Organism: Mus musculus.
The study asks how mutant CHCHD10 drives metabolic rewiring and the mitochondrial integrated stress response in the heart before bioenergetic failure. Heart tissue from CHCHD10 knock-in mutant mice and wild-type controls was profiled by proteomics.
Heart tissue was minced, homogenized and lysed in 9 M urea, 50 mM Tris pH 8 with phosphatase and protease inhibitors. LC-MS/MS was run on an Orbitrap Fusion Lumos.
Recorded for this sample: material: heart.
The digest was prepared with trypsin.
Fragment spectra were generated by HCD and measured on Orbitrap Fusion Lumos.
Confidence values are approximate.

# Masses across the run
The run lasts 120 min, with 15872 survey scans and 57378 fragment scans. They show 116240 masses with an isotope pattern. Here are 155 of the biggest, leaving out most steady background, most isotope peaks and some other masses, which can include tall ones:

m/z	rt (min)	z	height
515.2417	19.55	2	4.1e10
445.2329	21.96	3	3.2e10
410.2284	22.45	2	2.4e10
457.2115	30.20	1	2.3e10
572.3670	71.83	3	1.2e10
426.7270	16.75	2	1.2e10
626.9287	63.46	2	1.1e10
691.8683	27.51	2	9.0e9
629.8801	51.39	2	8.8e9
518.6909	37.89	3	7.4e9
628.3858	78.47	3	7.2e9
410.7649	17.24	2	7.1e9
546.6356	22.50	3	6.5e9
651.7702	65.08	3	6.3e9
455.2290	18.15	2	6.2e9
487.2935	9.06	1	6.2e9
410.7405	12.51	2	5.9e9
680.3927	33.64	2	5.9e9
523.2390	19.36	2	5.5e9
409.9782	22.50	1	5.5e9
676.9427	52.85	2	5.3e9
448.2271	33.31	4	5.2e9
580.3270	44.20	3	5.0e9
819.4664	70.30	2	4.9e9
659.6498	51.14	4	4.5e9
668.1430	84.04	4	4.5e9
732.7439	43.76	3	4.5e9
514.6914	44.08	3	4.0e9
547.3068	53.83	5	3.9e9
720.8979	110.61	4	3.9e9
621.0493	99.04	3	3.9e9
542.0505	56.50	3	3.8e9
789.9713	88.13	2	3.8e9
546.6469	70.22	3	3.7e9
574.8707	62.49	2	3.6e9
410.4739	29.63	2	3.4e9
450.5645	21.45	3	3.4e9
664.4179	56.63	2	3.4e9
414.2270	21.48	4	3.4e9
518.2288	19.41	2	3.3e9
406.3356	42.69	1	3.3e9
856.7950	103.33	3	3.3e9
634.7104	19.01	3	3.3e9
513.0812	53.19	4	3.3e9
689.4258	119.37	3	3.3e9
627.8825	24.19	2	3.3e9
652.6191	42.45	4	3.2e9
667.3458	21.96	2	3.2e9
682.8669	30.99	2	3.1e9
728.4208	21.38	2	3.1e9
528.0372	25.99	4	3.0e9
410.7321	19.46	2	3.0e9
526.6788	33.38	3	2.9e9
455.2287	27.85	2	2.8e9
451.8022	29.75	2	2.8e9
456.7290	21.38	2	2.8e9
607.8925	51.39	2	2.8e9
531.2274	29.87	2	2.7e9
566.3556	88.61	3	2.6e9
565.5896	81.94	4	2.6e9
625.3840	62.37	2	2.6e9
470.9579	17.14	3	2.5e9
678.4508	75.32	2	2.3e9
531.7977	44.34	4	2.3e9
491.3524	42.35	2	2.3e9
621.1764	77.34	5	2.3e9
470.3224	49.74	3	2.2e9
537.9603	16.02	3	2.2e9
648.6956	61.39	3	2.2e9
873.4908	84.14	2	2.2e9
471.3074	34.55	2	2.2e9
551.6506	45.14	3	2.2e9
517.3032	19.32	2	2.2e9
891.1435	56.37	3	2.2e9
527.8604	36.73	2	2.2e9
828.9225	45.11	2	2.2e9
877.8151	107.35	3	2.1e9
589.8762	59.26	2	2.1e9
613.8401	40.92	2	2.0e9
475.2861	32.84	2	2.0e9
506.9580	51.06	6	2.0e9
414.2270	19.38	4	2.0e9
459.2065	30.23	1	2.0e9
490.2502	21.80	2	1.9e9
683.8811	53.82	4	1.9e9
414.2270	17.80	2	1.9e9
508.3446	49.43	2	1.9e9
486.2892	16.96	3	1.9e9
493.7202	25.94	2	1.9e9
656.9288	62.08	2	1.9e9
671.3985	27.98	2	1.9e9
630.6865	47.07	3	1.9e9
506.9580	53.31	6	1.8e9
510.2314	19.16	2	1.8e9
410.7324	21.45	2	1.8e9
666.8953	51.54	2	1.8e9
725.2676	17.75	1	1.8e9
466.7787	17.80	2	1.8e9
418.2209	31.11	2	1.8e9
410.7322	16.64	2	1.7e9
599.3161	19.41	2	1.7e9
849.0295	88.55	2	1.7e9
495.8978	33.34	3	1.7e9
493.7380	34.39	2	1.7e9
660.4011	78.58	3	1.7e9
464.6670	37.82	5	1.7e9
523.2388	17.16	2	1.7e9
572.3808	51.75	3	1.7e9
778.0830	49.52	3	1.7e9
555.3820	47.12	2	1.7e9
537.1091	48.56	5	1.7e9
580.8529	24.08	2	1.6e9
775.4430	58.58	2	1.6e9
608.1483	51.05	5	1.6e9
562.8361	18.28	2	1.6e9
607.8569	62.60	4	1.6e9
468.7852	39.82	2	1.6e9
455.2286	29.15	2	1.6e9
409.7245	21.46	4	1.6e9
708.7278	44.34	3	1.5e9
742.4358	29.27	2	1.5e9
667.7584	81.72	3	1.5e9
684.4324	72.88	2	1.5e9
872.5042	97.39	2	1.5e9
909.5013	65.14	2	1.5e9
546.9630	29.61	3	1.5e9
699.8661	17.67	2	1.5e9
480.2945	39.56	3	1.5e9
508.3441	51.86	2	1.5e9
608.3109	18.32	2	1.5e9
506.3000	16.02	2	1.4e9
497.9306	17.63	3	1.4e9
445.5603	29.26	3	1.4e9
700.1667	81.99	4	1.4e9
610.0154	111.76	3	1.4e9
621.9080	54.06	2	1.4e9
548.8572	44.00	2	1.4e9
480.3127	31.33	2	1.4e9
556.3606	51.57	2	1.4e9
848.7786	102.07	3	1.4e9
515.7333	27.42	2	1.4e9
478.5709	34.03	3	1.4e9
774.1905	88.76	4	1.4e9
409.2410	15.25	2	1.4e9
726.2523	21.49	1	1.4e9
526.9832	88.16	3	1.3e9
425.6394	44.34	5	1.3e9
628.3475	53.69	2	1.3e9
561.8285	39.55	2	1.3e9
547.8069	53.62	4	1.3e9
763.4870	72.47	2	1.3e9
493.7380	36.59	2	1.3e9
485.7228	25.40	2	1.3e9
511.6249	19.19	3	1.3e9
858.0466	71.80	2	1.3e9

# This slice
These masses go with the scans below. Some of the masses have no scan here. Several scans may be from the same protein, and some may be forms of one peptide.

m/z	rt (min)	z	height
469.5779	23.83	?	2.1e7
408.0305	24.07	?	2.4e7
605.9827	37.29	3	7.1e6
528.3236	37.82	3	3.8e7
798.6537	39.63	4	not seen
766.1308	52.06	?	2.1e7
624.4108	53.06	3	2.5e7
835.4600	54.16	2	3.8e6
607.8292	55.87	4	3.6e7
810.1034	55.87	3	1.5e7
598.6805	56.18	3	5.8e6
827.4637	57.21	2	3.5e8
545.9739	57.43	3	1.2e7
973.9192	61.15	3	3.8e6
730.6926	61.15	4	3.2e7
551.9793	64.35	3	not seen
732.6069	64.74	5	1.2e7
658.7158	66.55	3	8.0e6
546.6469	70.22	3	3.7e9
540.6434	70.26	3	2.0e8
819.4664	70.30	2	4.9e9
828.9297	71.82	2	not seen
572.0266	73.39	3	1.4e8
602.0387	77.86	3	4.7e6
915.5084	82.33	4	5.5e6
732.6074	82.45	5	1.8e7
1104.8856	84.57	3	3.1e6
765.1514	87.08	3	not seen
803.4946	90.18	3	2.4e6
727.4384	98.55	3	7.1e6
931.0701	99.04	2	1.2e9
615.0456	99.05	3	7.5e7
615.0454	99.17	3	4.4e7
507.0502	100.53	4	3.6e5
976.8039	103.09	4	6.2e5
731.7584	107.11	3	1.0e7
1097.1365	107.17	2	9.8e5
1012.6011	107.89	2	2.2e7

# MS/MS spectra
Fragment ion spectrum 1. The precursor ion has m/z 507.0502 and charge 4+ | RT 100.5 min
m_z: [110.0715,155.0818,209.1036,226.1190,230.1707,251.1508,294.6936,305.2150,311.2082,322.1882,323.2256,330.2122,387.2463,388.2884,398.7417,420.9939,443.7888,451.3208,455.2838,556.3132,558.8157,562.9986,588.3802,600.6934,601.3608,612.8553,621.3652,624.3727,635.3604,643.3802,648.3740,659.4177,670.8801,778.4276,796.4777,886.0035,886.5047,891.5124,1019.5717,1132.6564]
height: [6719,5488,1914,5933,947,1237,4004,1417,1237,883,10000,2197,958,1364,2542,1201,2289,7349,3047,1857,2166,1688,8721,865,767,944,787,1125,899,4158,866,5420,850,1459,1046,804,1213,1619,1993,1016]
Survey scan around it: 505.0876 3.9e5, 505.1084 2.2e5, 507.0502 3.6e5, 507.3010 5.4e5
Potential peptides: {"(tmtpro)-PGALSALSDLHAHK(tmtpro)": 0.99}
From: Hemoglobin subunit alpha (Hba, P01942) (or a close relative)
Fragment assignments: H immonium (110.07), internal HA (209.10), internal LH (251.15), y2(2+) (294.69), whole tag (305.22), internal LHA (322.19), y3(2+) (330.21), y4(2+) (398.74), y1 (451.32), y5(2+) (455.28), y7(2+) (556.31), y2 (588.38), y8(2+) (612.86), y9(2+) (648.37), y3 (659.42), y4 (796.48)

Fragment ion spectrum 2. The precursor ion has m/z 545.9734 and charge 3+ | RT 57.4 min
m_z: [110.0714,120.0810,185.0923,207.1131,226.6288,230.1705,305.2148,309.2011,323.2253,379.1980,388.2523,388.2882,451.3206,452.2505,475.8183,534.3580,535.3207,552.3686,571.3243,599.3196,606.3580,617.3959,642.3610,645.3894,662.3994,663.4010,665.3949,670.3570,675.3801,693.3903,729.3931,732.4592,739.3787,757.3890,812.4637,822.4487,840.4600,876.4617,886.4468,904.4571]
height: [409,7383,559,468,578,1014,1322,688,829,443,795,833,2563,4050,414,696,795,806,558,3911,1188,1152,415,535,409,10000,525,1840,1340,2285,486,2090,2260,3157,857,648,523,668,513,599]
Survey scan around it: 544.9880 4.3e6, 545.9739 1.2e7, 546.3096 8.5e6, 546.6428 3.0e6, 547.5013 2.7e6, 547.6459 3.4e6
Potential peptides: {"(tmtpro)-M(ox)FASFPT(-h2o)TK(tmtpro)": 0.70, "(tmtpro)-M(ox)FASFPTT(-h2o)K(tmtpro)": 0.20}
Too few site-determining ions to place the modification firmly.
From: Hemoglobin subunit alpha (Hba, P01942) (or a close relative)
Fragment assignments for the first candidate: F immonium (120.08), internal T(-h2o)T (185.09), whole tag (305.21), y3-H2O(2+) (309.20), y1 (451.32), b1 (452.25), y2-H2O (534.36), b2-CH4SO (535.32), y2 (552.37), a2 (571.32), b2 (599.32), b3-CH4SO (606.36), y3-H2O (617.40), a3 (642.36), b3 (670.36), b4-CH4SO (693.39), a4 (729.39), y4 (732.46), b4-H2O (739.38), b4 (757.39), b5-CH4SO (840.46), a5 (876.46), b5-H2O (886.45), b5 (904.46)

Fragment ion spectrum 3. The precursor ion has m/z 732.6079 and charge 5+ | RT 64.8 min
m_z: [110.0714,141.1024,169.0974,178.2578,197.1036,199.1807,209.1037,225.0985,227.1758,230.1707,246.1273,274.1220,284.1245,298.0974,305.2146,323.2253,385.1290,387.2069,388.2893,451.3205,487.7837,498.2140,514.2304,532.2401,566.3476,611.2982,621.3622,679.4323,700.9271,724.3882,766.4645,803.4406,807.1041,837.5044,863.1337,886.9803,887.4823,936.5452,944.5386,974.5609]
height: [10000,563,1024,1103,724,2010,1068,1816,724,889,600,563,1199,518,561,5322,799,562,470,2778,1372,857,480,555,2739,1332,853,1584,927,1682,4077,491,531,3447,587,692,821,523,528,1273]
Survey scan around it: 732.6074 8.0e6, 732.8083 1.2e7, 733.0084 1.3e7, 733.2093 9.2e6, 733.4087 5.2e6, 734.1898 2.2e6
Potential peptides: {"(tmtpro)-LLSHC(cam)LLVTLASHHPADFTPAVHASLDK(tmtpro)": 0.90}
From: Hemoglobin subunit alpha (Hba, P01942) (or a close relative)
Fragment assignments: H immonium (110.07), internal PA-CO (141.10), internal PA (169.10), internal SH-CO (197.10), internal LL-CO (199.18), internal HA (209.10), internal SH (225.10), internal LL (227.18), internal C(cam)L-CO (246.13), internal C(cam)L (274.12), internal PAD (284.12), internal HC(cam) (298.10), whole tag (305.21), internal SHC(cam) (385.13), internal C(cam)LL (387.21), y1 (451.32), y6(2+) (487.78), internal LSHC(cam) (498.21), internal PADFT (532.24), y2 (566.35), y9(2+) (621.36), y3 (679.43), y4 (766.46), y5 (837.50), y14(2+) (886.98), y14(2+) 13C (887.48), y6 (974.56)

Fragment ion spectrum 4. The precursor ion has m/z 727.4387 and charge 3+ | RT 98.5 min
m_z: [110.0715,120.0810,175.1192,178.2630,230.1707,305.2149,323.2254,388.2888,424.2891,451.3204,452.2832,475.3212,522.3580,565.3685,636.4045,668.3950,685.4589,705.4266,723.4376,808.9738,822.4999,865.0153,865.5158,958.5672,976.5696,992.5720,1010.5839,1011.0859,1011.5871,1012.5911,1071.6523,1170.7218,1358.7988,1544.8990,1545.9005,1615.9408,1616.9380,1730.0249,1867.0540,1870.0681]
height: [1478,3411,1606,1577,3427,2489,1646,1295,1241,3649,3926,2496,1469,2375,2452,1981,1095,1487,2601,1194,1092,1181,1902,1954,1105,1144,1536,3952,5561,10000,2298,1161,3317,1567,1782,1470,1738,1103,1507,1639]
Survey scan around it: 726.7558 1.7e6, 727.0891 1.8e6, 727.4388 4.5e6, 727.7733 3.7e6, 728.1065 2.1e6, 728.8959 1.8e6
Potential peptides: {"(tmtpro)-FLASVSTVLTSK(tmtpro)YR": 0.50, "(tmtpro)-FIASVSTVLTSK(tmtpro)YR": 0.50}
The I/L forms fit the peaks equally well.
From: Hemoglobin subunit alpha (Hba, P01942) (or a close relative)
Fragment assignments for the first candidate: F immonium (120.08), y1 (175.12), whole tag (305.21), a1 (424.29), b1 (452.28), b2 (565.37), b3 (636.40), b4-H2O (705.43), b4 (723.44), b5 (822.50), y13(2+) (865.02), y13(2+) 13C (865.52), y5 (958.57), b7-H2O (992.57), b7 (1010.58), y6 (1071.65), y7 (1170.72), y9 (1358.80), y11 (1544.90), y11 13C (1545.90), y12 (1615.94), y12 13C (1616.94)

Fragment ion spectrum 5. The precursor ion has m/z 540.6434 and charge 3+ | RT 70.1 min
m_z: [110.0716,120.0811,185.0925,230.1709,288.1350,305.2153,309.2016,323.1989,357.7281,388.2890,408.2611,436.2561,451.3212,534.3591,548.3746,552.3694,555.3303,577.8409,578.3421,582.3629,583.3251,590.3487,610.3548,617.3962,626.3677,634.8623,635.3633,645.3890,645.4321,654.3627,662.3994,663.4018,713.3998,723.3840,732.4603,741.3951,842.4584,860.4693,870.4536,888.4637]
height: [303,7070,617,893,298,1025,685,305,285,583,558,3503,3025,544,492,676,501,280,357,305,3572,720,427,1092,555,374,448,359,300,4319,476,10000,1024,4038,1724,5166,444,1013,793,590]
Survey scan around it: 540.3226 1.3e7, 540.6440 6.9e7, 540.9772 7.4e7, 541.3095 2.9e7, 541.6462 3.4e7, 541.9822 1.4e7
Potential peptides: {"(tmtpro)-MFASFPT(-h2o)TK(tmtpro)": 0.75, "(tmtpro)-MFASFPTT(-h2o)K(tmtpro)": 0.10}
Too few site-determining ions to place the modification firmly.
From: Hemoglobin subunit alpha (Hba, P01942) (or a close relative)
Fragment assignments for the first candidate: F immonium (120.08), internal T(-h2o)T (185.09), whole tag (305.22), y3-H2O(2+) (309.20), y4-H2O(2+) (357.73), a1 (408.26), b1 (436.26), y1 (451.32), y2-H2O (534.36), y2 (552.37), a2 (555.33), b2 (583.33), y3-H2O (617.40), a3 (626.37), b3 (654.36), a4 (713.40), b4-H2O (723.38), y4 (732.46), b4 (741.40), a5 (860.47), b5-H2O (870.45), b5 (888.46)

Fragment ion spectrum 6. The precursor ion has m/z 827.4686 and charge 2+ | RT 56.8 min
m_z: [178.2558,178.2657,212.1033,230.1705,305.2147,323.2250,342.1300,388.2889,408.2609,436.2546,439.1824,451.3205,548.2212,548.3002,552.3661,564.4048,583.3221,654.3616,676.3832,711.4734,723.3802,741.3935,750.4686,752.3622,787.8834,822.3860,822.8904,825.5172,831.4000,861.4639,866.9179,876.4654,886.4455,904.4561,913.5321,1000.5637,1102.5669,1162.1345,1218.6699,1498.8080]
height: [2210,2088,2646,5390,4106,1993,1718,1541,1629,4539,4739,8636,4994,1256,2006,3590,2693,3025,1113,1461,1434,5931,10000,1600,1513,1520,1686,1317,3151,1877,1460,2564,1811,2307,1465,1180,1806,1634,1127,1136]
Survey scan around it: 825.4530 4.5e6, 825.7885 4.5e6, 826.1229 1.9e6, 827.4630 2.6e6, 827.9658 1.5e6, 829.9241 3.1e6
Potential peptides: no reliable match

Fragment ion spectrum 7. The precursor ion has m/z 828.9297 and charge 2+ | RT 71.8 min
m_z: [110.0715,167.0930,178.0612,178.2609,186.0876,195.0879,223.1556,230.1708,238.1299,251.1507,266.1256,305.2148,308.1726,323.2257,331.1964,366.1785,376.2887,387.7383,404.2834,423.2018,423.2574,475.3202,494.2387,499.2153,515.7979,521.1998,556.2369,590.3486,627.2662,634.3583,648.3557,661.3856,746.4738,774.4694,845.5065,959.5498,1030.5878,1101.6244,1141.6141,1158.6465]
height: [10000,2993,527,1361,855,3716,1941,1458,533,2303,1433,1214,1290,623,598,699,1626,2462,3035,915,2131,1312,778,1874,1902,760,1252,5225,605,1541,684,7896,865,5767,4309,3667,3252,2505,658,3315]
Potential peptides: {"(tmtpro)-VADALANAAGHLDD": 0.99}
From: a variant or close relative of Hemoglobin subunit alpha (Hba, P01942)
Fragment assignments: H immonium (110.07), internal GH-CO (167.09), internal AN (186.09), internal GH (195.09), internal HL-CO (223.16), internal HL (251.15), internal AGH (266.13), whole tag (305.21), internal GHL (308.17), internal HLD (366.18), a1 (376.29), b1 (404.28), internal GHLD (423.20), b2 (475.32), y4 (499.22), y5 (556.24), b3 (590.35), b11(2+) (648.36), b4 (661.39), a5 (746.47), b5 (774.47), b6 (845.51), b7 (959.55), b8 (1030.59), b9 (1101.62), b10-NH3 (1141.61), b10 (1158.65)

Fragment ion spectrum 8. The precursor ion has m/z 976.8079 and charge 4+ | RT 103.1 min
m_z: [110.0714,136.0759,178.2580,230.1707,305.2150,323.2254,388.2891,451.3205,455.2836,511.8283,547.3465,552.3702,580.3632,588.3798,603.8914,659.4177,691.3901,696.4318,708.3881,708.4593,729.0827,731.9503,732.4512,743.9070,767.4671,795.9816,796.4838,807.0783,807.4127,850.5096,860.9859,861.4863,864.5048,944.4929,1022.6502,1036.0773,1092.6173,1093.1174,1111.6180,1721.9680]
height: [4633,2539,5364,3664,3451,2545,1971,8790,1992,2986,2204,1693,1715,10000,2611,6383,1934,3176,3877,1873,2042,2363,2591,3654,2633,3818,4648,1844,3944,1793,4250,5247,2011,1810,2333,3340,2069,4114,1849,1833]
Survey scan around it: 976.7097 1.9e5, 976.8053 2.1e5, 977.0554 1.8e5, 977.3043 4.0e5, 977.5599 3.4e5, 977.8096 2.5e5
Against scan 1, the neutral mass is about 1879.03 Da heavier. Shared peaks include scan 1's y1, y2, y3, y4 and y5(2+).
Potential peptides: {"(tmtpro)-K(tmtpro)VADALANAAGHLDDLPGALSALSDLHAHK(tmtpro)": 0.99}
From: a variant or close relative of Hemoglobin subunit alpha (Hba, P01942)
Fragment assignments: H immonium (110.07), whole tag (305.22), y1 (451.32), y5(2+) (455.28), b4(2+) (511.83), b5(2+) (547.35), y2 (588.38), b6(2+) (603.89), y3 (659.42), b8(2+) (696.43), b9(2+) (731.95), b9(2+) 13C (732.45), b10(2+) (767.47), b11(2+) (795.98), y4 (796.48), y14(2+) (860.99), y14(2+) 13C (861.49), b12(2+) (864.50), b4 (1022.65), b15(2+) (1036.08), b16(2+) (1092.62), b16(2+) 13C (1093.12), y7 (1111.62)

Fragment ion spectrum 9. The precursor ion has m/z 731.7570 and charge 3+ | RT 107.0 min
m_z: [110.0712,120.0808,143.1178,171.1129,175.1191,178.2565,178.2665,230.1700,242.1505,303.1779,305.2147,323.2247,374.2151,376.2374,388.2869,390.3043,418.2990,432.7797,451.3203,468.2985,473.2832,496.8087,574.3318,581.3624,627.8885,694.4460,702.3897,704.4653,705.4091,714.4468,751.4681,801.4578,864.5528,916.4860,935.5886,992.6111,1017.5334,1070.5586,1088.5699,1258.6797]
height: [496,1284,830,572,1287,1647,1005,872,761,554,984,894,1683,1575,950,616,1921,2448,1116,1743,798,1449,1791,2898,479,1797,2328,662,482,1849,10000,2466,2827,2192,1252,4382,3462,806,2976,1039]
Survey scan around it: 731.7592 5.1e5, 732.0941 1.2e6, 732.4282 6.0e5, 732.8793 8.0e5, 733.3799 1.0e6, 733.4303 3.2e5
Potential peptides: {"(tmtpro)-LYIGLAGLATDVQTVAQR": 0.99}
From: Proteasome subunit beta type-3 (Psmb3, Q9R1P1)
Fragment assignments: internal IG-CO (143.12), internal IG (171.11), y1 (175.12), internal GLA (242.15), y2 (303.18), whole tag (305.21), y3 (374.22), a1 (390.30), b1 (418.30), y4 (473.28), y5 (574.33), b2 (581.36), b3 (694.45), y6 (702.39), b4 (751.47), y7 (801.46), b5 (864.55), y8 (916.49), b6 (935.59), b7 (992.61), y9 (1017.53), y10-H2O (1070.56), y10 (1088.57), y12 (1258.68)

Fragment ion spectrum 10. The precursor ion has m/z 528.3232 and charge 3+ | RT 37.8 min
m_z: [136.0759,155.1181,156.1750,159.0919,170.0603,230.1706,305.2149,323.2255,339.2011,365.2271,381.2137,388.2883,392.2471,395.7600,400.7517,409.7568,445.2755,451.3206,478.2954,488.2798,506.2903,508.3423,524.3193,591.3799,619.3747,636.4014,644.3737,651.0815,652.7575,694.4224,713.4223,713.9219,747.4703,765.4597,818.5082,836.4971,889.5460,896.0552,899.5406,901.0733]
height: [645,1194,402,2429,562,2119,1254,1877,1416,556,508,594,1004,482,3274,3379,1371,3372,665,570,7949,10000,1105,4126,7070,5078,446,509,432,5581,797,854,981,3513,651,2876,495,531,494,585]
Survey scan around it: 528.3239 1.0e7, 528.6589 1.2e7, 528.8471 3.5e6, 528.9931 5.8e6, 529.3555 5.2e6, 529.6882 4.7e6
Potential peptides: {"SNIK(tmtpro)AAWGK(tmtpro)": 0.98}
From: Hemoglobin subunit alpha (Hba, P01942) (or a close relative)
Fragment assignments: W immonium (159.09), whole tag (305.21), y3-NH3(2+) (339.20), b5-H2O(2+) (400.75), b5(2+) (409.76), b6(2+) (445.28), y1 (451.32), y2 (508.34), y3 (694.42), b4 (747.47), y4 (765.46), b5 (818.51), y5 (836.50), b6 (889.55)

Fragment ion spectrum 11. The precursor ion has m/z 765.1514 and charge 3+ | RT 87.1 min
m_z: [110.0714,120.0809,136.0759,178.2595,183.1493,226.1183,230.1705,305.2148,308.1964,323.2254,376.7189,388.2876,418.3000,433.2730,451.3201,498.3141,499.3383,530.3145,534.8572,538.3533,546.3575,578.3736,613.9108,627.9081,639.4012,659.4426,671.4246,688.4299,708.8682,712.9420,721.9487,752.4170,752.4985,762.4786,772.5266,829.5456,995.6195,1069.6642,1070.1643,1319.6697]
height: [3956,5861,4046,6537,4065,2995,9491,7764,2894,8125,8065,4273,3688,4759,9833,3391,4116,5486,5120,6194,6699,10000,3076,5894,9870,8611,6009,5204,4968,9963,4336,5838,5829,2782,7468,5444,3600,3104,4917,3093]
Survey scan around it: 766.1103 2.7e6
Potential peptides: {"(tmtpro)-K(tmtpro)FLASVSTVLTSK(tmtpro)": 0.50, "(tmtpro)-K(tmtpro)FIASVSTVLTSK(tmtpro)": 0.50}
The I/L forms fit the peaks equally well.
From: Hemoglobin subunit alpha (Hba, P01942) (or a close relative)
Fragment assignments for the first candidate: F immonium (120.08), whole tag (305.21), y1 (451.32), b3(2+) (499.34), b4(2+) (534.86), y2 (538.35), b5(2+) (578.37), b6(2+) (627.91), y3 (639.40), b7(2+) (671.42), b8-H2O(2+) (712.94), b8(2+) (721.95), b9-H2O(2+) (762.48)

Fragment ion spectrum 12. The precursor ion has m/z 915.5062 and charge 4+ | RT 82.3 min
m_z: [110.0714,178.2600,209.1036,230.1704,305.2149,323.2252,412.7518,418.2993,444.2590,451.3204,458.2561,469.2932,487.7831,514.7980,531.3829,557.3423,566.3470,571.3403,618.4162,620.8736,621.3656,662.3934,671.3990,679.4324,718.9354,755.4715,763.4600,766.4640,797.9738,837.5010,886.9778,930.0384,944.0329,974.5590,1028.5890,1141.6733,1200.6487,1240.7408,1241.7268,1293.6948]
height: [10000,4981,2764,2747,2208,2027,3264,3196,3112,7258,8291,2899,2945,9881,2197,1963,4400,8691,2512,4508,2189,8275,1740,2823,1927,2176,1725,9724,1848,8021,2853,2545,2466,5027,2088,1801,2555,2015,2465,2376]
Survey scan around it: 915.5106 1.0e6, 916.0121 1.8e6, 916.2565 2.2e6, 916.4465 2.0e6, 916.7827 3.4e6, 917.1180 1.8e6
The same neutral mass as scan 3, in a different charge state, but 18 min later. Shared peaks include scan 3's y2, y3, y4, y5, y6, y6(2+), y9(2+) and y14(2+).
Potential peptides: {"(tmtpro)-LLSHC(cam)LLVTLASHHPADFTPAVHASLDK(tmtpro)": 0.99}
From: Hemoglobin subunit alpha (Hba, P01942) (or a close relative)
Fragment assignments: H immonium (110.07), internal HA (209.10), whole tag (305.21), b1 (418.30), y1 (451.32), b5(2+) (458.26), y6(2+) (487.78), b6(2+) (514.80), b2 (531.38), y2 (566.35), b7(2+) (571.34), b3 (618.42), b8(2+) (620.87), y9(2+) (621.37), b9(2+) (671.40), y3 (679.43), b10-H2O(2+) (718.94), b4 (755.47), b11(2+) (763.46), y4 (766.46), b12-H2O(2+) (797.97), y5 (837.50), y14(2+) (886.98), b14(2+) (944.03), y6 (974.56), b6 (1028.59), b7 (1141.67), b19-H2O(2+) (1200.65), b8 (1240.74), y9 (1241.73), b21(2+) (1293.69)

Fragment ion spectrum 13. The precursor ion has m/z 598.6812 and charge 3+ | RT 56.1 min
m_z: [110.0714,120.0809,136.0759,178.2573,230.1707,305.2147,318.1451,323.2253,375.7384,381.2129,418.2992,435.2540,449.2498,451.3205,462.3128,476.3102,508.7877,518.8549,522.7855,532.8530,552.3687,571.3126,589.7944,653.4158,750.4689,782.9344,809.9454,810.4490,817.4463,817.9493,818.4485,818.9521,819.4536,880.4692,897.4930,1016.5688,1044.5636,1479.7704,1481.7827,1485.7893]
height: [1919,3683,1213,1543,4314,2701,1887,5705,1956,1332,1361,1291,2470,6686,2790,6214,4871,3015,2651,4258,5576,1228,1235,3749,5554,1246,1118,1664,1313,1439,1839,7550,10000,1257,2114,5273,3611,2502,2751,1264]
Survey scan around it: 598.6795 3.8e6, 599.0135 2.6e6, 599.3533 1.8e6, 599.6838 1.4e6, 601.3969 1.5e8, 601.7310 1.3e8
Potential peptides: {"(tmtpro)-RMFASFPTTK(tmtpro)": 0.99}
From: Hemoglobin subunit alpha (Hba, P01942) (or a close relative)
Fragment assignments: F immonium (120.08), whole tag (305.21), y4(2+) (375.74), b5(2+) (449.25), y1 (451.32), b6(2+) (522.79), y2 (552.37), b7(2+) (571.31), y3 (653.42), y4 (750.47), b5-NH3 (880.47), b5 (897.49), a6 (1016.57), b6 (1044.56)

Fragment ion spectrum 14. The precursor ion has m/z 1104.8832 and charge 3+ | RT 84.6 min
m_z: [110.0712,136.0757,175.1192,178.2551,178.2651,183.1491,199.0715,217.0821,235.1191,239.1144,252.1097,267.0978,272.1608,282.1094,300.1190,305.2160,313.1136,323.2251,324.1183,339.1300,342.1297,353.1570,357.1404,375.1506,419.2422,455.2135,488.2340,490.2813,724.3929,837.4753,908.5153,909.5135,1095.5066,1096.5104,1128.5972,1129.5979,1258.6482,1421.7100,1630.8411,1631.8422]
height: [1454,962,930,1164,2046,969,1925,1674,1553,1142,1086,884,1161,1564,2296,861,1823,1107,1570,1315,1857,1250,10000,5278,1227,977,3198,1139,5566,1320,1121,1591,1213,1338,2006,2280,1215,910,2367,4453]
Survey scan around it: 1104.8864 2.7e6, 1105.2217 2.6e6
Potential peptides: unassigned

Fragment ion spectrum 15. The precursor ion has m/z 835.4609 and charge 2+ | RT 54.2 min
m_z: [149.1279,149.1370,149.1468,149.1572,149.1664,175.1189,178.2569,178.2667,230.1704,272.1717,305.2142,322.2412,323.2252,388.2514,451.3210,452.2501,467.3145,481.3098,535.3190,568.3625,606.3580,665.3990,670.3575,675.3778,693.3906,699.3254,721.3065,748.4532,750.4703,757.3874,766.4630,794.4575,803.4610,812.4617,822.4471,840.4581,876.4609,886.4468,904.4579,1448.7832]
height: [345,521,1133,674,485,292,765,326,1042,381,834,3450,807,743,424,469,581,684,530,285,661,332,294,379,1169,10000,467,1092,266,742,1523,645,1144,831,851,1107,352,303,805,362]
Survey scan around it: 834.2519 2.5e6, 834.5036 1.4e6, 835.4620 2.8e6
Potential peptides: {"(tmtpro)-M(ox)FASFP(ox)TTK(tmtpro)": 0.25}
From: Hemoglobin subunit alpha (Hba, P01942) (or a close relative), if the peptide is right
Fragment assignments: whole tag (305.21), y1 (451.32), b1 (452.25), b2-CH4SO (535.32), b3-CH4SO (606.36), b3 (670.36), b4-CH4SO (693.39), y4-H2O (748.45), b4 (757.39), y4 (766.46), p-CH4SO(2+) (803.46), b5-CH4SO (840.46), a5 (876.46), b5-H2O (886.45), b5 (904.46)

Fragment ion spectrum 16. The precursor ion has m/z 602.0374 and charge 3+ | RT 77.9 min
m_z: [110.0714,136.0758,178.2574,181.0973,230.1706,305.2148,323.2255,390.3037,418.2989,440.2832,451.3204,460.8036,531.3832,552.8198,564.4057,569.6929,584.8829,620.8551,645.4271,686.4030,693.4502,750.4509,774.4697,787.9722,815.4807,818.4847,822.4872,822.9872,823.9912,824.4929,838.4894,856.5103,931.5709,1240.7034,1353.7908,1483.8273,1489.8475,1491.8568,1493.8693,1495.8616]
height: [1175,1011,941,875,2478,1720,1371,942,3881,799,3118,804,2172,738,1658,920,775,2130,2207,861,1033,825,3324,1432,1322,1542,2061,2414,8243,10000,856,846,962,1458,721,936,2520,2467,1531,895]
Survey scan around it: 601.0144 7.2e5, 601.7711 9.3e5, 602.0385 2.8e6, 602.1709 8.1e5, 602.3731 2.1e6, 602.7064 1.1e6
Potential peptides: {"(tmtpro)-FRLNLYELK(tmtpro)": 0.98}
From: Proteasome subunit beta type-3 (Psmb3, Q9R1P1)
Fragment assignments: Y immonium (136.08), whole tag (305.21), y1 (451.32), y2 (564.41), b7(2+) (620.86), y3 (693.45), b4-NH3 (818.48), y4 (856.51), b5-NH3 (931.57), b7 (1240.70), b8 (1353.79)

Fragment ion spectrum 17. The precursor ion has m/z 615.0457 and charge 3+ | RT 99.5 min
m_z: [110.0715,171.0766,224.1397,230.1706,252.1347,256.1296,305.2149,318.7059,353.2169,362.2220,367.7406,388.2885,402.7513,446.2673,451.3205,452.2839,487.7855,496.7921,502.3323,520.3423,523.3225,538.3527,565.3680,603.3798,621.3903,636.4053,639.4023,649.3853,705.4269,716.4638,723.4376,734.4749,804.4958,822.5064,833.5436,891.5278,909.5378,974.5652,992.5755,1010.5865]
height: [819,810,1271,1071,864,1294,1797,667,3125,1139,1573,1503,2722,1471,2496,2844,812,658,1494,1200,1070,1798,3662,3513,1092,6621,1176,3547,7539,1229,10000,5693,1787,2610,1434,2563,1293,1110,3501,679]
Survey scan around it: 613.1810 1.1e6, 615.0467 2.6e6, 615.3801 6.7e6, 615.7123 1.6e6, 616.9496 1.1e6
Potential peptides: {"(tmtpro)-FLASVSTVLT(-h2o)SK(tmtpro)": 0.40, "(tmtpro)-FIASVSTVLT(-h2o)SK(tmtpro)": 0.40}
The I/L forms fit the peaks equally well.
From: Hemoglobin subunit alpha (Hba, P01942) (or a close relative), if the peptide is right
Fragment assignments for the first candidate: internal T(-h2o)S (171.08), whole tag (305.21), y4(2+) (367.74), y1 (451.32), b1 (452.28), y2-H2O (520.34), y2 (538.35), b2 (565.37), y3-H2O (603.38), y3 (621.39), b3 (636.41), b4-H2O (705.43), y4-H2O (716.46), b4 (723.44), y4 (734.47), b5-H2O (804.50), b5 (822.51), y5 (833.54), b6-H2O (891.53), b6 (909.54), b7-H2O (992.58), b7 (1010.59)

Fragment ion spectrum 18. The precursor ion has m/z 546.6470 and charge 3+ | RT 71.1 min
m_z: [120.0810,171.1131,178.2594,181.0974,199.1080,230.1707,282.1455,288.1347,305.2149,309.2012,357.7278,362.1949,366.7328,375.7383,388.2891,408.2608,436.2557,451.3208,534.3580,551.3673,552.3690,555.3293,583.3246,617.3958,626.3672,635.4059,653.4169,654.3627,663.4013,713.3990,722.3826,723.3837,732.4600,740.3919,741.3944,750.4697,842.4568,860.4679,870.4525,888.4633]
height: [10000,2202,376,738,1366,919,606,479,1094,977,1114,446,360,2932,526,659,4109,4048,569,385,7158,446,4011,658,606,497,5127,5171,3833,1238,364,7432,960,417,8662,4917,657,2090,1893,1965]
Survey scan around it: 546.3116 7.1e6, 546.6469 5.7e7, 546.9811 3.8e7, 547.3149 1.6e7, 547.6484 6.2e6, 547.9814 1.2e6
Compared with scan 13, this peptide measures about 156.10 Da lighter. The peaks in common include that scan's y1, y2, y3, y4 and y4(2+). Moved by the same mass: scan 13's b5 to 741.39 (b4 here), b6 to 888.46 (b5 here).
Potential peptides: {"(tmtpro)-MFASFPTTK(tmtpro)": 0.99}
From: Hemoglobin subunit alpha (Hba, P01942) (or a close relative)
Fragment assignments: F immonium (120.08), internal PT-CO (171.11), internal PT-H2O (181.10), internal PT (199.11), whole tag (305.21), y4-H2O(2+) (366.73), y4(2+) (375.74), a1 (408.26), b1 (436.26), y1 (451.32), y2-H2O (534.36), y2 (552.37), a2 (555.33), b2 (583.32), a3 (626.37), y3-H2O (635.41), y3 (653.42), b3 (654.36), a4 (713.40), b4-H2O (723.38), y4-H2O (732.46), b4 (741.39), y4 (750.47), a5 (860.47), b5-H2O (870.45), b5 (888.46)

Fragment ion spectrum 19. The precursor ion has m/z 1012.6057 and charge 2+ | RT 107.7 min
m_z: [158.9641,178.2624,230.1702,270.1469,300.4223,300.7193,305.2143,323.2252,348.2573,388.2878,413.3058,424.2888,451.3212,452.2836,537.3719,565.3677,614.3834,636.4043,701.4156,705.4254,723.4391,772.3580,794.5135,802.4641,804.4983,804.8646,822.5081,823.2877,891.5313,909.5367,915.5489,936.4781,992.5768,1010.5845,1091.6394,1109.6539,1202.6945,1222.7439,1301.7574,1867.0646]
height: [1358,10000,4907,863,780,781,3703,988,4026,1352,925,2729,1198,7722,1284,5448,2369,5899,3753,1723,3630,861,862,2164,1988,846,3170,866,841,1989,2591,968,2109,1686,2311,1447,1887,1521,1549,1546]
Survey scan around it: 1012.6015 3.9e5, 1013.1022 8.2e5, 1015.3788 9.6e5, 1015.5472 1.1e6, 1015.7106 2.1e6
Potential peptides: {"(tmtpro)-FLASVSTVLTSK(tmtpro)Y": 0.50, "(tmtpro)-FIASVSTVLTSK(tmtpro)Y": 0.50}
The I/L forms fit the peaks equally well.
From: Hemoglobin subunit alpha (Hba, P01942) (or a close relative)
Fragment assignments for the first candidate: whole tag (305.21), a1 (424.29), b1 (452.28), a2 (537.37), b2 (565.37), y2 (614.38), b3 (636.40), y3 (701.42), b4-H2O (705.43), b4 (723.44), a5 (794.51), y4 (802.46), b5-H2O (804.50), b5 (822.51), b6-H2O (891.53), b6 (909.54), y5 (915.55), b7-H2O (992.58), b7 (1010.58), b8-H2O (1091.64), b8 (1109.65), y8 (1202.69), b9 (1222.74), y9 (1301.76)

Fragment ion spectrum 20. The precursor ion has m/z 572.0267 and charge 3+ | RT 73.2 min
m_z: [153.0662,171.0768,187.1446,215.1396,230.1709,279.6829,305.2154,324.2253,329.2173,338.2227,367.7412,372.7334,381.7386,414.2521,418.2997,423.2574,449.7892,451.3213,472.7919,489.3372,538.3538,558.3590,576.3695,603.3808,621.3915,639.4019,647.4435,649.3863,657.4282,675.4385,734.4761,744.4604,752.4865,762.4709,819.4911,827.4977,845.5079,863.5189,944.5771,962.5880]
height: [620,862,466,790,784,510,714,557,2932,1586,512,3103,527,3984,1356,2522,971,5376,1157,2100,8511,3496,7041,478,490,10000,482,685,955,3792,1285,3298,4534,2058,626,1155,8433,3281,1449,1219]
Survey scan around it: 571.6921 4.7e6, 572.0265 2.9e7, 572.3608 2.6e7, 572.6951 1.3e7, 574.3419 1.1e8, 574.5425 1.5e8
Potential peptides: {"(tmtpro)-LASVSTVLTSK(tmtpro)": 0.50, "(tmtpro)-IASVSTVLTSK(tmtpro)": 0.50}
The I/L forms fit the peaks equally well.
From: Hemoglobin subunit alpha (Hba, P01942) (or a close relative)
Fragment assignments for the first candidate: internal LT-CO (187.14), internal LT (215.14), whole tag (305.22), y4-H2O(2+) (367.74), b1 (418.30), y1 (451.32), b2 (489.34), y2 (538.35), b3-H2O (558.36), b3 (576.37), y3-H2O (621.39), y3 (639.40), a4 (647.44), b4-H2O (657.43), b4 (675.44), y4-H2O (734.48), b5-H2O (744.46), y4 (752.49), b5 (762.47), b6-H2O (845.51), b6 (863.52), b7-H2O (944.58), b7 (962.59)

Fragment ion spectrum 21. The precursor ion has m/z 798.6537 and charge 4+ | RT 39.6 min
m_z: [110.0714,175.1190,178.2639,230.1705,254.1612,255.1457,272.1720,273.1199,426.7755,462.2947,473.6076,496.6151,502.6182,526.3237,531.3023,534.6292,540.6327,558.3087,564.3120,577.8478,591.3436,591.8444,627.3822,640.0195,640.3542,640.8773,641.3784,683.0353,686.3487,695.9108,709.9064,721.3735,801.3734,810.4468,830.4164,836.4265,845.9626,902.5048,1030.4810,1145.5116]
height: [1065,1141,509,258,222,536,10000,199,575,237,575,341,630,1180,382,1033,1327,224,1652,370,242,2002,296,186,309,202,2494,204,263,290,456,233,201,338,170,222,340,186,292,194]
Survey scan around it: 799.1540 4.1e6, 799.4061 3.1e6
Potential peptides: {"(tmtpro)-K(tmtpro)DAQMVHSNALNEDTQDELGDPR": 0.99}
From: Alpha-2-macroglobulin receptor-associated protein (Lrpap1, P55302)
Fragment assignments: H immonium (110.07), y1 (175.12), y2-H2O (254.16), y2-NH3 (255.15), y2 (272.17), internal SNA (273.12), b2(2+) (426.78), b3(2+) (462.29), b7(3+) (473.61), b8(3+) (502.62), b4(2+) (526.32), b9(3+) (540.63), b10(3+) (564.31), b5(2+) (591.84), b12(3+) (640.02), b12(3+) 13C (640.35), b6(2+) (641.38), b13(3+) (683.04), y6 (686.35), b7(2+) (709.91), b14(3+) (721.37), y7 (801.37), b9(2+) (810.45), b10(2+) (845.96), b11(2+) (902.50), y9 (1030.48), y10 (1145.51)

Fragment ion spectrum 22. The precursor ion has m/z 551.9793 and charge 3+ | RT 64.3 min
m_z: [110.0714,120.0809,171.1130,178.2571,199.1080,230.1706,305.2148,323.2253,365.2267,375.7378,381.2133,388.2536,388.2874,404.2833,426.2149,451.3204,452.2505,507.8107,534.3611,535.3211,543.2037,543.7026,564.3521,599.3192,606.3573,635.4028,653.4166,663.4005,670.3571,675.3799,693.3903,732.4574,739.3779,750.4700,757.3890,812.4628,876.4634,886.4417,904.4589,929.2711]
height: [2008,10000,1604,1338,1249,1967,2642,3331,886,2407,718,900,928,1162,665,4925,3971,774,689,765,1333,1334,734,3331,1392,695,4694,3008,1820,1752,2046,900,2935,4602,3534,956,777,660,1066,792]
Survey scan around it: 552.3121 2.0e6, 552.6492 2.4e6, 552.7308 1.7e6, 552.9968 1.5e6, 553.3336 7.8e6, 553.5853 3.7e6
Relative to scan 18, the neutral mass is about 16.00 Da heavier. The peaks in common include that scan's y1, y3, y4 and y4(2+). Shifted by that mass: that scan's b1 to 452.25, b2 to 599.32, b3 to 670.36, b4 to 757.39, b5 to 904.46.
Potential peptides: {"(tmtpro)-M(ox)FASFPTTK(tmtpro)": 0.99}
From: Hemoglobin subunit alpha (Hba, P01942) (or a close relative)
Fragment assignments: F immonium (120.08), internal PT-CO (171.11), internal PT (199.11), whole tag (305.21), y4(2+) (375.74), y1 (451.32), b1 (452.25), y2-H2O (534.36), b2-CH4SO (535.32), b2 (599.32), b3-CH4SO (606.36), y3-H2O (635.40), y3 (653.42), b3 (670.36), b4-CH4SO (693.39), y4-H2O (732.46), b4-H2O (739.38), y4 (750.47), b4 (757.39), a5 (876.46), b5-H2O (886.44), b5 (904.46)

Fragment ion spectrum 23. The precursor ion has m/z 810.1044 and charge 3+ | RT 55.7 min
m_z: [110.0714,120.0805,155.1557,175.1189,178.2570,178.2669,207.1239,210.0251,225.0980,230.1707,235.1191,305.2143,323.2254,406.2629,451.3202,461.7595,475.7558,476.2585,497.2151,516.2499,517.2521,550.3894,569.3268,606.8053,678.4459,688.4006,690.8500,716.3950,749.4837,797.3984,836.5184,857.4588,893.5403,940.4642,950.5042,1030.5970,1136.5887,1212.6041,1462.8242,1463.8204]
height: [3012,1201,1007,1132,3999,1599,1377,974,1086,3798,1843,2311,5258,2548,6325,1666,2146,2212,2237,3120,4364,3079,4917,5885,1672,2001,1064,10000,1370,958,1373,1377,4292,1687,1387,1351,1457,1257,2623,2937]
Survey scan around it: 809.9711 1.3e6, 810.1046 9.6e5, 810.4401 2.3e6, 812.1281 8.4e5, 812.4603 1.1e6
Potential peptides: {"(tmtpro)-TYFPHFDVSHGSAQVK(tmtpro)": 0.99}
From: Hemoglobin subunit alpha (Hba, P01942) (or a close relative)
Fragment assignments: H immonium (110.07), F immonium (120.08), internal PH-CO (207.12), internal SH (225.10), internal PH (235.12), whole tag (305.21), b1 (406.26), y1 (451.32), b5(2+) (475.76), b5(2+) 13C (476.26), internal PHFD (497.22), y2 (550.39), b2 (569.33), b7(2+) (606.81), y3 (678.45), a3 (688.40), b9-H2O(2+) (690.85), b3 (716.40), y4 (749.48), y5 (836.52), y6 (893.54), b5 (950.50), y7 (1030.60), b7 (1212.60)

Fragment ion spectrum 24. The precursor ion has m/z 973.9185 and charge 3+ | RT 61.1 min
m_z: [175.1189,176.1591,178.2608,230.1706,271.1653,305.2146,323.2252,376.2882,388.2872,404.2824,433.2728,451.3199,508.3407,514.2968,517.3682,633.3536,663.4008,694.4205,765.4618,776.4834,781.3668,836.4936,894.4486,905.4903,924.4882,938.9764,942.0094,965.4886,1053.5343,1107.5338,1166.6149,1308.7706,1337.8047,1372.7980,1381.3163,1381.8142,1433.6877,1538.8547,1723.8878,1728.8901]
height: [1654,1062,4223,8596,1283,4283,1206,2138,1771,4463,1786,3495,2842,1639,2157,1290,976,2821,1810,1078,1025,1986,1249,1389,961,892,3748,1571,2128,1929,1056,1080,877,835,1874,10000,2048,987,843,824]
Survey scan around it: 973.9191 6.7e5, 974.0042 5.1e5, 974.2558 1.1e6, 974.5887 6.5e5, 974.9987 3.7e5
Against scan 10, the neutral mass is about 1336.79 Da heavier. Shared peaks include scan 10's y1, y2, y3, y4 and y5.
Potential peptides: {"(tmtpro)-VLSGEDK(tmtpro)SNIK(tmtpro)AAWGK(tmtpro)": 0.99}
From: Hemoglobin subunit alpha (Hba, P01942) (or a close relative)
Fragment assignments: whole tag (305.21), a1 (376.29), b1 (404.28), y1 (451.32), y2 (508.34), b2 (517.37), y3 (694.42), y4 (765.46), y5 (836.49), b6 (905.49), b9 (1538.85)

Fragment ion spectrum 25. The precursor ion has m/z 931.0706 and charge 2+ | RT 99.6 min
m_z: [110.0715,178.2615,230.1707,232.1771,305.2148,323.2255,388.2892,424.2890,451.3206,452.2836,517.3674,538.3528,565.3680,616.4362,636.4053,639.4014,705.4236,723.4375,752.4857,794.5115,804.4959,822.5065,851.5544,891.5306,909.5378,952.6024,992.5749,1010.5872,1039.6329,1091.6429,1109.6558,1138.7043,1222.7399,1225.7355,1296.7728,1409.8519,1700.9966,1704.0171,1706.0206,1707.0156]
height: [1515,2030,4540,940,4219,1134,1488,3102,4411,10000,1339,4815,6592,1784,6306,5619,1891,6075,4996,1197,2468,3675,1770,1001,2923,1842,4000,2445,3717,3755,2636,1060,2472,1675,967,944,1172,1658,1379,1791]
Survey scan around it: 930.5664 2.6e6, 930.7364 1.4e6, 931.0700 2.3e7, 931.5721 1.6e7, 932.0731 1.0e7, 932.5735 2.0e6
Potential peptides: {"(tmtpro)-FLASVSTVLTSK(tmtpro)": 0.50, "(tmtpro)-FIASVSTVLTSK(tmtpro)": 0.50}
The I/L forms fit the peaks equally well.
From: Hemoglobin subunit alpha (Hba, P01942) (or a close relative)
Fragment assignments for the first candidate: whole tag (305.21), a1 (424.29), y1 (451.32), b1 (452.28), y2 (538.35), b2 (565.37), b3 (636.41), y3 (639.40), b4 (723.44), y4 (752.49), a5 (794.51), b5-H2O (804.50), b5 (822.51), y5 (851.55), b6-H2O (891.53), b6 (909.54), y6 (952.60), b7-H2O (992.57), b7 (1010.59), y7 (1039.63), b8-H2O (1091.64), b8 (1109.66), y8 (1138.70), b9 (1222.74), y9 (1225.74), y10 (1296.77), y11 (1409.85)

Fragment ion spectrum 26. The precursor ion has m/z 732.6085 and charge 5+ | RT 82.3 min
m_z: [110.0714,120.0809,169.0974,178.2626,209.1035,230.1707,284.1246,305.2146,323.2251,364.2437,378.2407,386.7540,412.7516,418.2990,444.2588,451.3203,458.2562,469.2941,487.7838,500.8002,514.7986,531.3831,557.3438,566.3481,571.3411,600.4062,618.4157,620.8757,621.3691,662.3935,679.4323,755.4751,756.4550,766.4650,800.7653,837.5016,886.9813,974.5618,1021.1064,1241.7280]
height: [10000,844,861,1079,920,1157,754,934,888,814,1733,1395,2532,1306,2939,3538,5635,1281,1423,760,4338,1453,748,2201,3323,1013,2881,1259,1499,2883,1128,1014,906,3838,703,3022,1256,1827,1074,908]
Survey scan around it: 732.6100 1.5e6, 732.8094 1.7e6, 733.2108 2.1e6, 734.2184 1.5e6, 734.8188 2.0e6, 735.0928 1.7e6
Same precursor as scan 3, but 17 min later. Recurring here: scan 3's y2, y3, y4, y5, y6, y6(2+), y9(2+) and y14(2+).
Potential peptides: {"(tmtpro)-LLSHC(cam)LLVTLASHHPADFTPAVHASLDK(tmtpro)": 0.99}
From: Hemoglobin subunit alpha (Hba, P01942) (or a close relative)
Fragment assignments: H immonium (110.07), F immonium (120.08), internal PA (169.10), internal HA (209.10), internal PAD (284.12), whole tag (305.21), b4(2+) (378.24), b1 (418.30), y1 (451.32), b5(2+) (458.26), y6(2+) (487.78), b6(2+) (514.80), b2 (531.38), y2 (566.35), b7(2+) (571.34), b3-H2O (600.41), b3 (618.42), b8(2+) (620.88), y9(2+) (621.37), y3 (679.43), b4 (755.48), y4 (766.47), y5 (837.50), y14(2+) (886.98), y6 (974.56), y9 (1241.73)

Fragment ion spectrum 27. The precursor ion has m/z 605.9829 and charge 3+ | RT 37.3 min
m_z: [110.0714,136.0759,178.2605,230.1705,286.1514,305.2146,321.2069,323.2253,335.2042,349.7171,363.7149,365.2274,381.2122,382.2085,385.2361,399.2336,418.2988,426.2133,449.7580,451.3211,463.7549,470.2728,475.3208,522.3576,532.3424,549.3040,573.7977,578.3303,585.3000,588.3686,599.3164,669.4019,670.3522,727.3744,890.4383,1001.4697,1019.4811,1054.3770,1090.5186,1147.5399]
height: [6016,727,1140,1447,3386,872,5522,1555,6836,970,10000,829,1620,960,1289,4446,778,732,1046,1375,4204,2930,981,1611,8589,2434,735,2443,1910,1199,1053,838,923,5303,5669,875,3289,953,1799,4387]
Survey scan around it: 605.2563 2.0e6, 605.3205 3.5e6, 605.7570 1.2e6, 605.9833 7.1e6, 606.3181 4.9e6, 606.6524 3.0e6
Potential peptides: {"(tmtpro)-IGGHGAEYGAEALE(-h2o)R": 0.85}
From: Hemoglobin subunit alpha (Hba, P01942) (or a close relative)
Fragment assignments: H immonium (110.07), Y immonium (136.08), y2 (286.15), whole tag (305.21), b4(2+) (335.20), b5(2+) (363.71), y3-NH3 (382.21), y3 (399.23), b1 (418.30), b7(2+) (463.75), y4 (470.27), b2 (475.32), b3 (532.34), b9(2+) (573.80), y5 (599.32), b4 (669.40), y6 (670.35), y7 (727.37), y8 (890.44), y9-H2O (1001.47), y9 (1019.48), y10 (1090.52), y11 (1147.54)

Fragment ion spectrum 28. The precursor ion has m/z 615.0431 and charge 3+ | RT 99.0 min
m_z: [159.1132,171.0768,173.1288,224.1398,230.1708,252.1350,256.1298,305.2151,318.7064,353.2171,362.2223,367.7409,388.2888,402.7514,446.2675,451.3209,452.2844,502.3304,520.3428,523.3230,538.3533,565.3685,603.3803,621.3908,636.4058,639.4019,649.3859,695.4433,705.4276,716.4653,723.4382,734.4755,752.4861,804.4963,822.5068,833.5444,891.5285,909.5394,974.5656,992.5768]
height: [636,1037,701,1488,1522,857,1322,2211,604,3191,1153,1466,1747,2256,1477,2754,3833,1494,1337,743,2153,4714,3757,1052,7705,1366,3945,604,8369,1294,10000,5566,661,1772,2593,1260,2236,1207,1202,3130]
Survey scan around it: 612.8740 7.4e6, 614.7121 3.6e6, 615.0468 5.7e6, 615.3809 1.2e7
Potential peptides: unknown

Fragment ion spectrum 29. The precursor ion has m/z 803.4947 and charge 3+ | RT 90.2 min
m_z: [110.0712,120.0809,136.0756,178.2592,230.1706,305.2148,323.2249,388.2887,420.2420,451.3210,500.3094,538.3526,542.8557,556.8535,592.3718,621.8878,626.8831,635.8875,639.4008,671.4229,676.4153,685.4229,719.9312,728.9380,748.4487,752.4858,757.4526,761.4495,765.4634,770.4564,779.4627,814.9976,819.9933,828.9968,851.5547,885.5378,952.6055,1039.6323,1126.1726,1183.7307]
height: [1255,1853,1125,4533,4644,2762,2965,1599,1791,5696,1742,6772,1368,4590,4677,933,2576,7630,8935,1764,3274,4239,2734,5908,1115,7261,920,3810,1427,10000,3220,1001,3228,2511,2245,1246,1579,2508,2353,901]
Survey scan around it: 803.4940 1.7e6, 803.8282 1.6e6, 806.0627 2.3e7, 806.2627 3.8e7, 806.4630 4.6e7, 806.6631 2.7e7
Potential peptides: {"(tmtpro)-DK(tmtpro)FLASVSTVLTSK(tmtpro)": 0.50, "(tmtpro)-DK(tmtpro)FIASVSTVLTSK(tmtpro)": 0.50}
The I/L forms fit the peaks equally well.
From: Hemoglobin subunit alpha (Hba, P01942) (or a close relative)
Fragment assignments for the first candidate: F immonium (120.08), whole tag (305.21), b1 (420.24), y1 (451.32), b3(2+) (500.31), y2 (538.35), b4(2+) (556.85), b5(2+) (592.37), b6-H2O(2+) (626.88), b6(2+) (635.89), y3 (639.40), b7-H2O(2+) (676.42), b7(2+) (685.42), b8-H2O(2+) (719.93), b8(2+) (728.94), y4 (752.49), b9-H2O(2+) (770.46), b9(2+) (779.46), b10-H2O(2+) (819.99), b10(2+) (829.00), y5 (851.55), b11(2+) (885.54), y6 (952.61), y7 (1039.63), b5 (1183.73)

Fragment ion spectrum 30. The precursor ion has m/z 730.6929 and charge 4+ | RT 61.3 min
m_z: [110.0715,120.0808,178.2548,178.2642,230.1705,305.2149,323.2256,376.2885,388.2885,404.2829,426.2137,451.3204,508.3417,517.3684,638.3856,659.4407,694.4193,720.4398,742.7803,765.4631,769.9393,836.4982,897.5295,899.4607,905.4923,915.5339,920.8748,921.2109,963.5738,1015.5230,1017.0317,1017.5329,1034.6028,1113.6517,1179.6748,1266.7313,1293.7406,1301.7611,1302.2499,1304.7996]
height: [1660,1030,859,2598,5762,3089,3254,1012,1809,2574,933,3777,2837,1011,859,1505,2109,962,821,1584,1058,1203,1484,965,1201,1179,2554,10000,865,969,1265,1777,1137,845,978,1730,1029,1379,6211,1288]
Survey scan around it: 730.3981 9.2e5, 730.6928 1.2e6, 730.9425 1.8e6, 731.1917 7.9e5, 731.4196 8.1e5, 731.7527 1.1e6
The same neutral mass as scan 24, at another charge and at about the same time. Shared peaks include that scan's b1, b2, b6, y1, y2, y3, y4 and y5.
Potential peptides: {"(tmtpro)-VLSGEDK(tmtpro)SNIK(tmtpro)AAWGK(tmtpro)": 0.99}
From: Hemoglobin subunit alpha (Hba, P01942) (or a close relative)
Fragment assignments: whole tag (305.21), a1 (376.29), b1 (404.28), y1 (451.32), y2 (508.34), b2 (517.37), y3 (694.42), b13(3+) (742.78), y4 (765.46), b9(2+) (769.94), y5 (836.50), b6 (905.49)

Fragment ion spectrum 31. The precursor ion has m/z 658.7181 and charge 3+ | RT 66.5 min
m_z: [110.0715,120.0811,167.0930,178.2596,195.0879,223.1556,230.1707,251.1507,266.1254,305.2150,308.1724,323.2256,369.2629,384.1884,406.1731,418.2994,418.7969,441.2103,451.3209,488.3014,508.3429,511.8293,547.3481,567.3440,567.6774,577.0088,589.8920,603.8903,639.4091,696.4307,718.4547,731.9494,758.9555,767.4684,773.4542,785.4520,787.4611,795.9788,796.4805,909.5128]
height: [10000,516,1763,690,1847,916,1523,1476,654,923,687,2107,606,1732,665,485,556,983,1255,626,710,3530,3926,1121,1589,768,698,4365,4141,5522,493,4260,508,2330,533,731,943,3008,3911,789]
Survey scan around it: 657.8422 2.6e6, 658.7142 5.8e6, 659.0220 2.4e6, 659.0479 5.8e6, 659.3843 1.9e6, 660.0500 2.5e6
Compared with scan 8, the neutral mass is about 1930.07 Da lighter. The peaks in common include that scan's b4(2+), b5(2+), b6(2+), b8(2+), b9(2+), b10(2+) and b11(2+).
Potential peptides: {"(tmtpro)-K(tmtpro)VADALANAAGHLD": 0.99}
From: a variant or close relative of Hemoglobin subunit alpha (Hba, P01942)
Fragment assignments: H immonium (110.07), internal GH-CO (167.09), internal GH (195.09), internal HL-CO (223.16), internal HL (251.15), internal AGH (266.13), whole tag (305.22), internal GHL (308.17), b1(2+) (369.26), y3 (384.19), b2(2+) (418.80), y4 (441.21), b4(2+) (511.83), b5(2+) (547.35), b6(2+) (603.89), b7(2+) (639.41), b8(2+) (696.43), b9(2+) (731.95), b10-NH3(2+) (758.96), b10(2+) (767.47), b11-NH3(2+) (787.46), b11(2+) (795.98), b11(2+) 13C (796.48)

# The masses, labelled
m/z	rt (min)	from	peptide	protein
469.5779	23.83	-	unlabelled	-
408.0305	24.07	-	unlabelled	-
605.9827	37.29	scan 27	(tmtpro)-IGGHGAEYGAEALE(-h2o)R	Hba (or a close relative)
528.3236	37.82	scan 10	SNIK(tmtpro)AAWGK(tmtpro)	Hba (or a close relative)
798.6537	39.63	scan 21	(tmtpro)-K(tmtpro)DAQMVHSNALNEDTQDELGDPR	Lrpap1
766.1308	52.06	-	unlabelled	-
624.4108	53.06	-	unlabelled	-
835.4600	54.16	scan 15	(tmtpro)-M(ox)FASFP(ox)TTK(tmtpro) (only a guess)	Hba (or a close relative), if the peptide is right
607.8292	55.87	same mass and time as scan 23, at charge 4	(tmtpro)-TYFPHFDVSHGSAQVK(tmtpro)	Hba (or a close relative)
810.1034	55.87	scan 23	(tmtpro)-TYFPHFDVSHGSAQVK(tmtpro)	Hba (or a close relative)
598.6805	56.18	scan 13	(tmtpro)-RMFASFPTTK(tmtpro)	Hba (or a close relative)
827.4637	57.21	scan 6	unlabelled	-
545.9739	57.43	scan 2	(tmtpro)-M(ox)FASFPT(-h2o)TK(tmtpro) (site uncertain)	Hba (or a close relative)
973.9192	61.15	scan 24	(tmtpro)-VLSGEDK(tmtpro)SNIK(tmtpro)AAWGK(tmtpro)	Hba (or a close relative)
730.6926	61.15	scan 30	(tmtpro)-VLSGEDK(tmtpro)SNIK(tmtpro)AAWGK(tmtpro)	Hba (or a close relative)
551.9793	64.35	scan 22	(tmtpro)-M(ox)FASFPTTK(tmtpro)	Hba (or a close relative)
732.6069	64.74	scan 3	(tmtpro)-LLSHC(cam)LLVTLASHHPADFTPAVHASLDK(tmtpro)	Hba (or a close relative)
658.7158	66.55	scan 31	(tmtpro)-K(tmtpro)VADALANAAGHLD	a variant or close relative of Hba
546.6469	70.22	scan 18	(tmtpro)-MFASFPTTK(tmtpro)	Hba (or a close relative)
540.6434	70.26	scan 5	(tmtpro)-MFASFPT(-h2o)TK(tmtpro) (site uncertain)	Hba (or a close relative)
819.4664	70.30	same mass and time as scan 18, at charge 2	(tmtpro)-MFASFPTTK(tmtpro)	Hba (or a close relative)
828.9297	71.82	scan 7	(tmtpro)-VADALANAAGHLDD	a variant or close relative of Hba
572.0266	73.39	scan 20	(tmtpro)-LASVSTVLTSK(tmtpro) (I or L uncertain)	Hba (or a close relative)
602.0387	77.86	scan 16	(tmtpro)-FRLNLYELK(tmtpro)	Psmb3
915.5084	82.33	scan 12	(tmtpro)-LLSHC(cam)LLVTLASHHPADFTPAVHASLDK(tmtpro)	Hba (or a close relative)
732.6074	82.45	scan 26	(tmtpro)-LLSHC(cam)LLVTLASHHPADFTPAVHASLDK(tmtpro)	Hba (or a close relative)
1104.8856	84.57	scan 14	unlabelled	-
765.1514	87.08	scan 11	(tmtpro)-K(tmtpro)FLASVSTVLTSK(tmtpro) (I or L uncertain)	Hba (or a close relative)
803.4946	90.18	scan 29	(tmtpro)-DK(tmtpro)FLASVSTVLTSK(tmtpro) (I or L uncertain)	Hba (or a close relative)
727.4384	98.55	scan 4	(tmtpro)-FLASVSTVLTSK(tmtpro)YR (I or L uncertain)	Hba (or a close relative)
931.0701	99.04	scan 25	(tmtpro)-FLASVSTVLTSK(tmtpro) (I or L uncertain)	Hba (or a close relative)
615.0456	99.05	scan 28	unlabelled	-
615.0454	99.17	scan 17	(tmtpro)-FLASVSTVLT(-h2o)SK(tmtpro) (only a guess)	Hba (or a close relative), if the peptide is right
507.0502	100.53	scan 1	(tmtpro)-PGALSALSDLHAHK(tmtpro)	Hba (or a close relative)
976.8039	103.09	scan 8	(tmtpro)-K(tmtpro)VADALANAAGHLDDLPGALSALSDLHAHK(tmtpro)	a variant or close relative of Hba
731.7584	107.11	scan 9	(tmtpro)-LYIGLAGLATDVQTVAQR	Psmb3
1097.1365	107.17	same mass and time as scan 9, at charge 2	(tmtpro)-LYIGLAGLATDVQTVAQR	Psmb3
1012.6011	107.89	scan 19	(tmtpro)-FLASVSTVLTSK(tmtpro)Y (I or L uncertain)	Hba (or a close relative)

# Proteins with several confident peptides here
- Scans 1, 2, 3, 4, 5, 7, 8, 10, 11, 12, 13, 18, 19, 20, 22, 23, 24, 25, 26, 27, 29, 30 and 31: 17 peptides of Hemoglobin subunit alpha (Hba, P01942) or of its close relatives. Scans 15 and 17 may belong here too.
- Scans 9 and 16: 2 peptides of Proteasome subunit beta type-3 (Psmb3, Q9R1P1). These scans cover residues 49-66 and 69-77 of its 205 residues.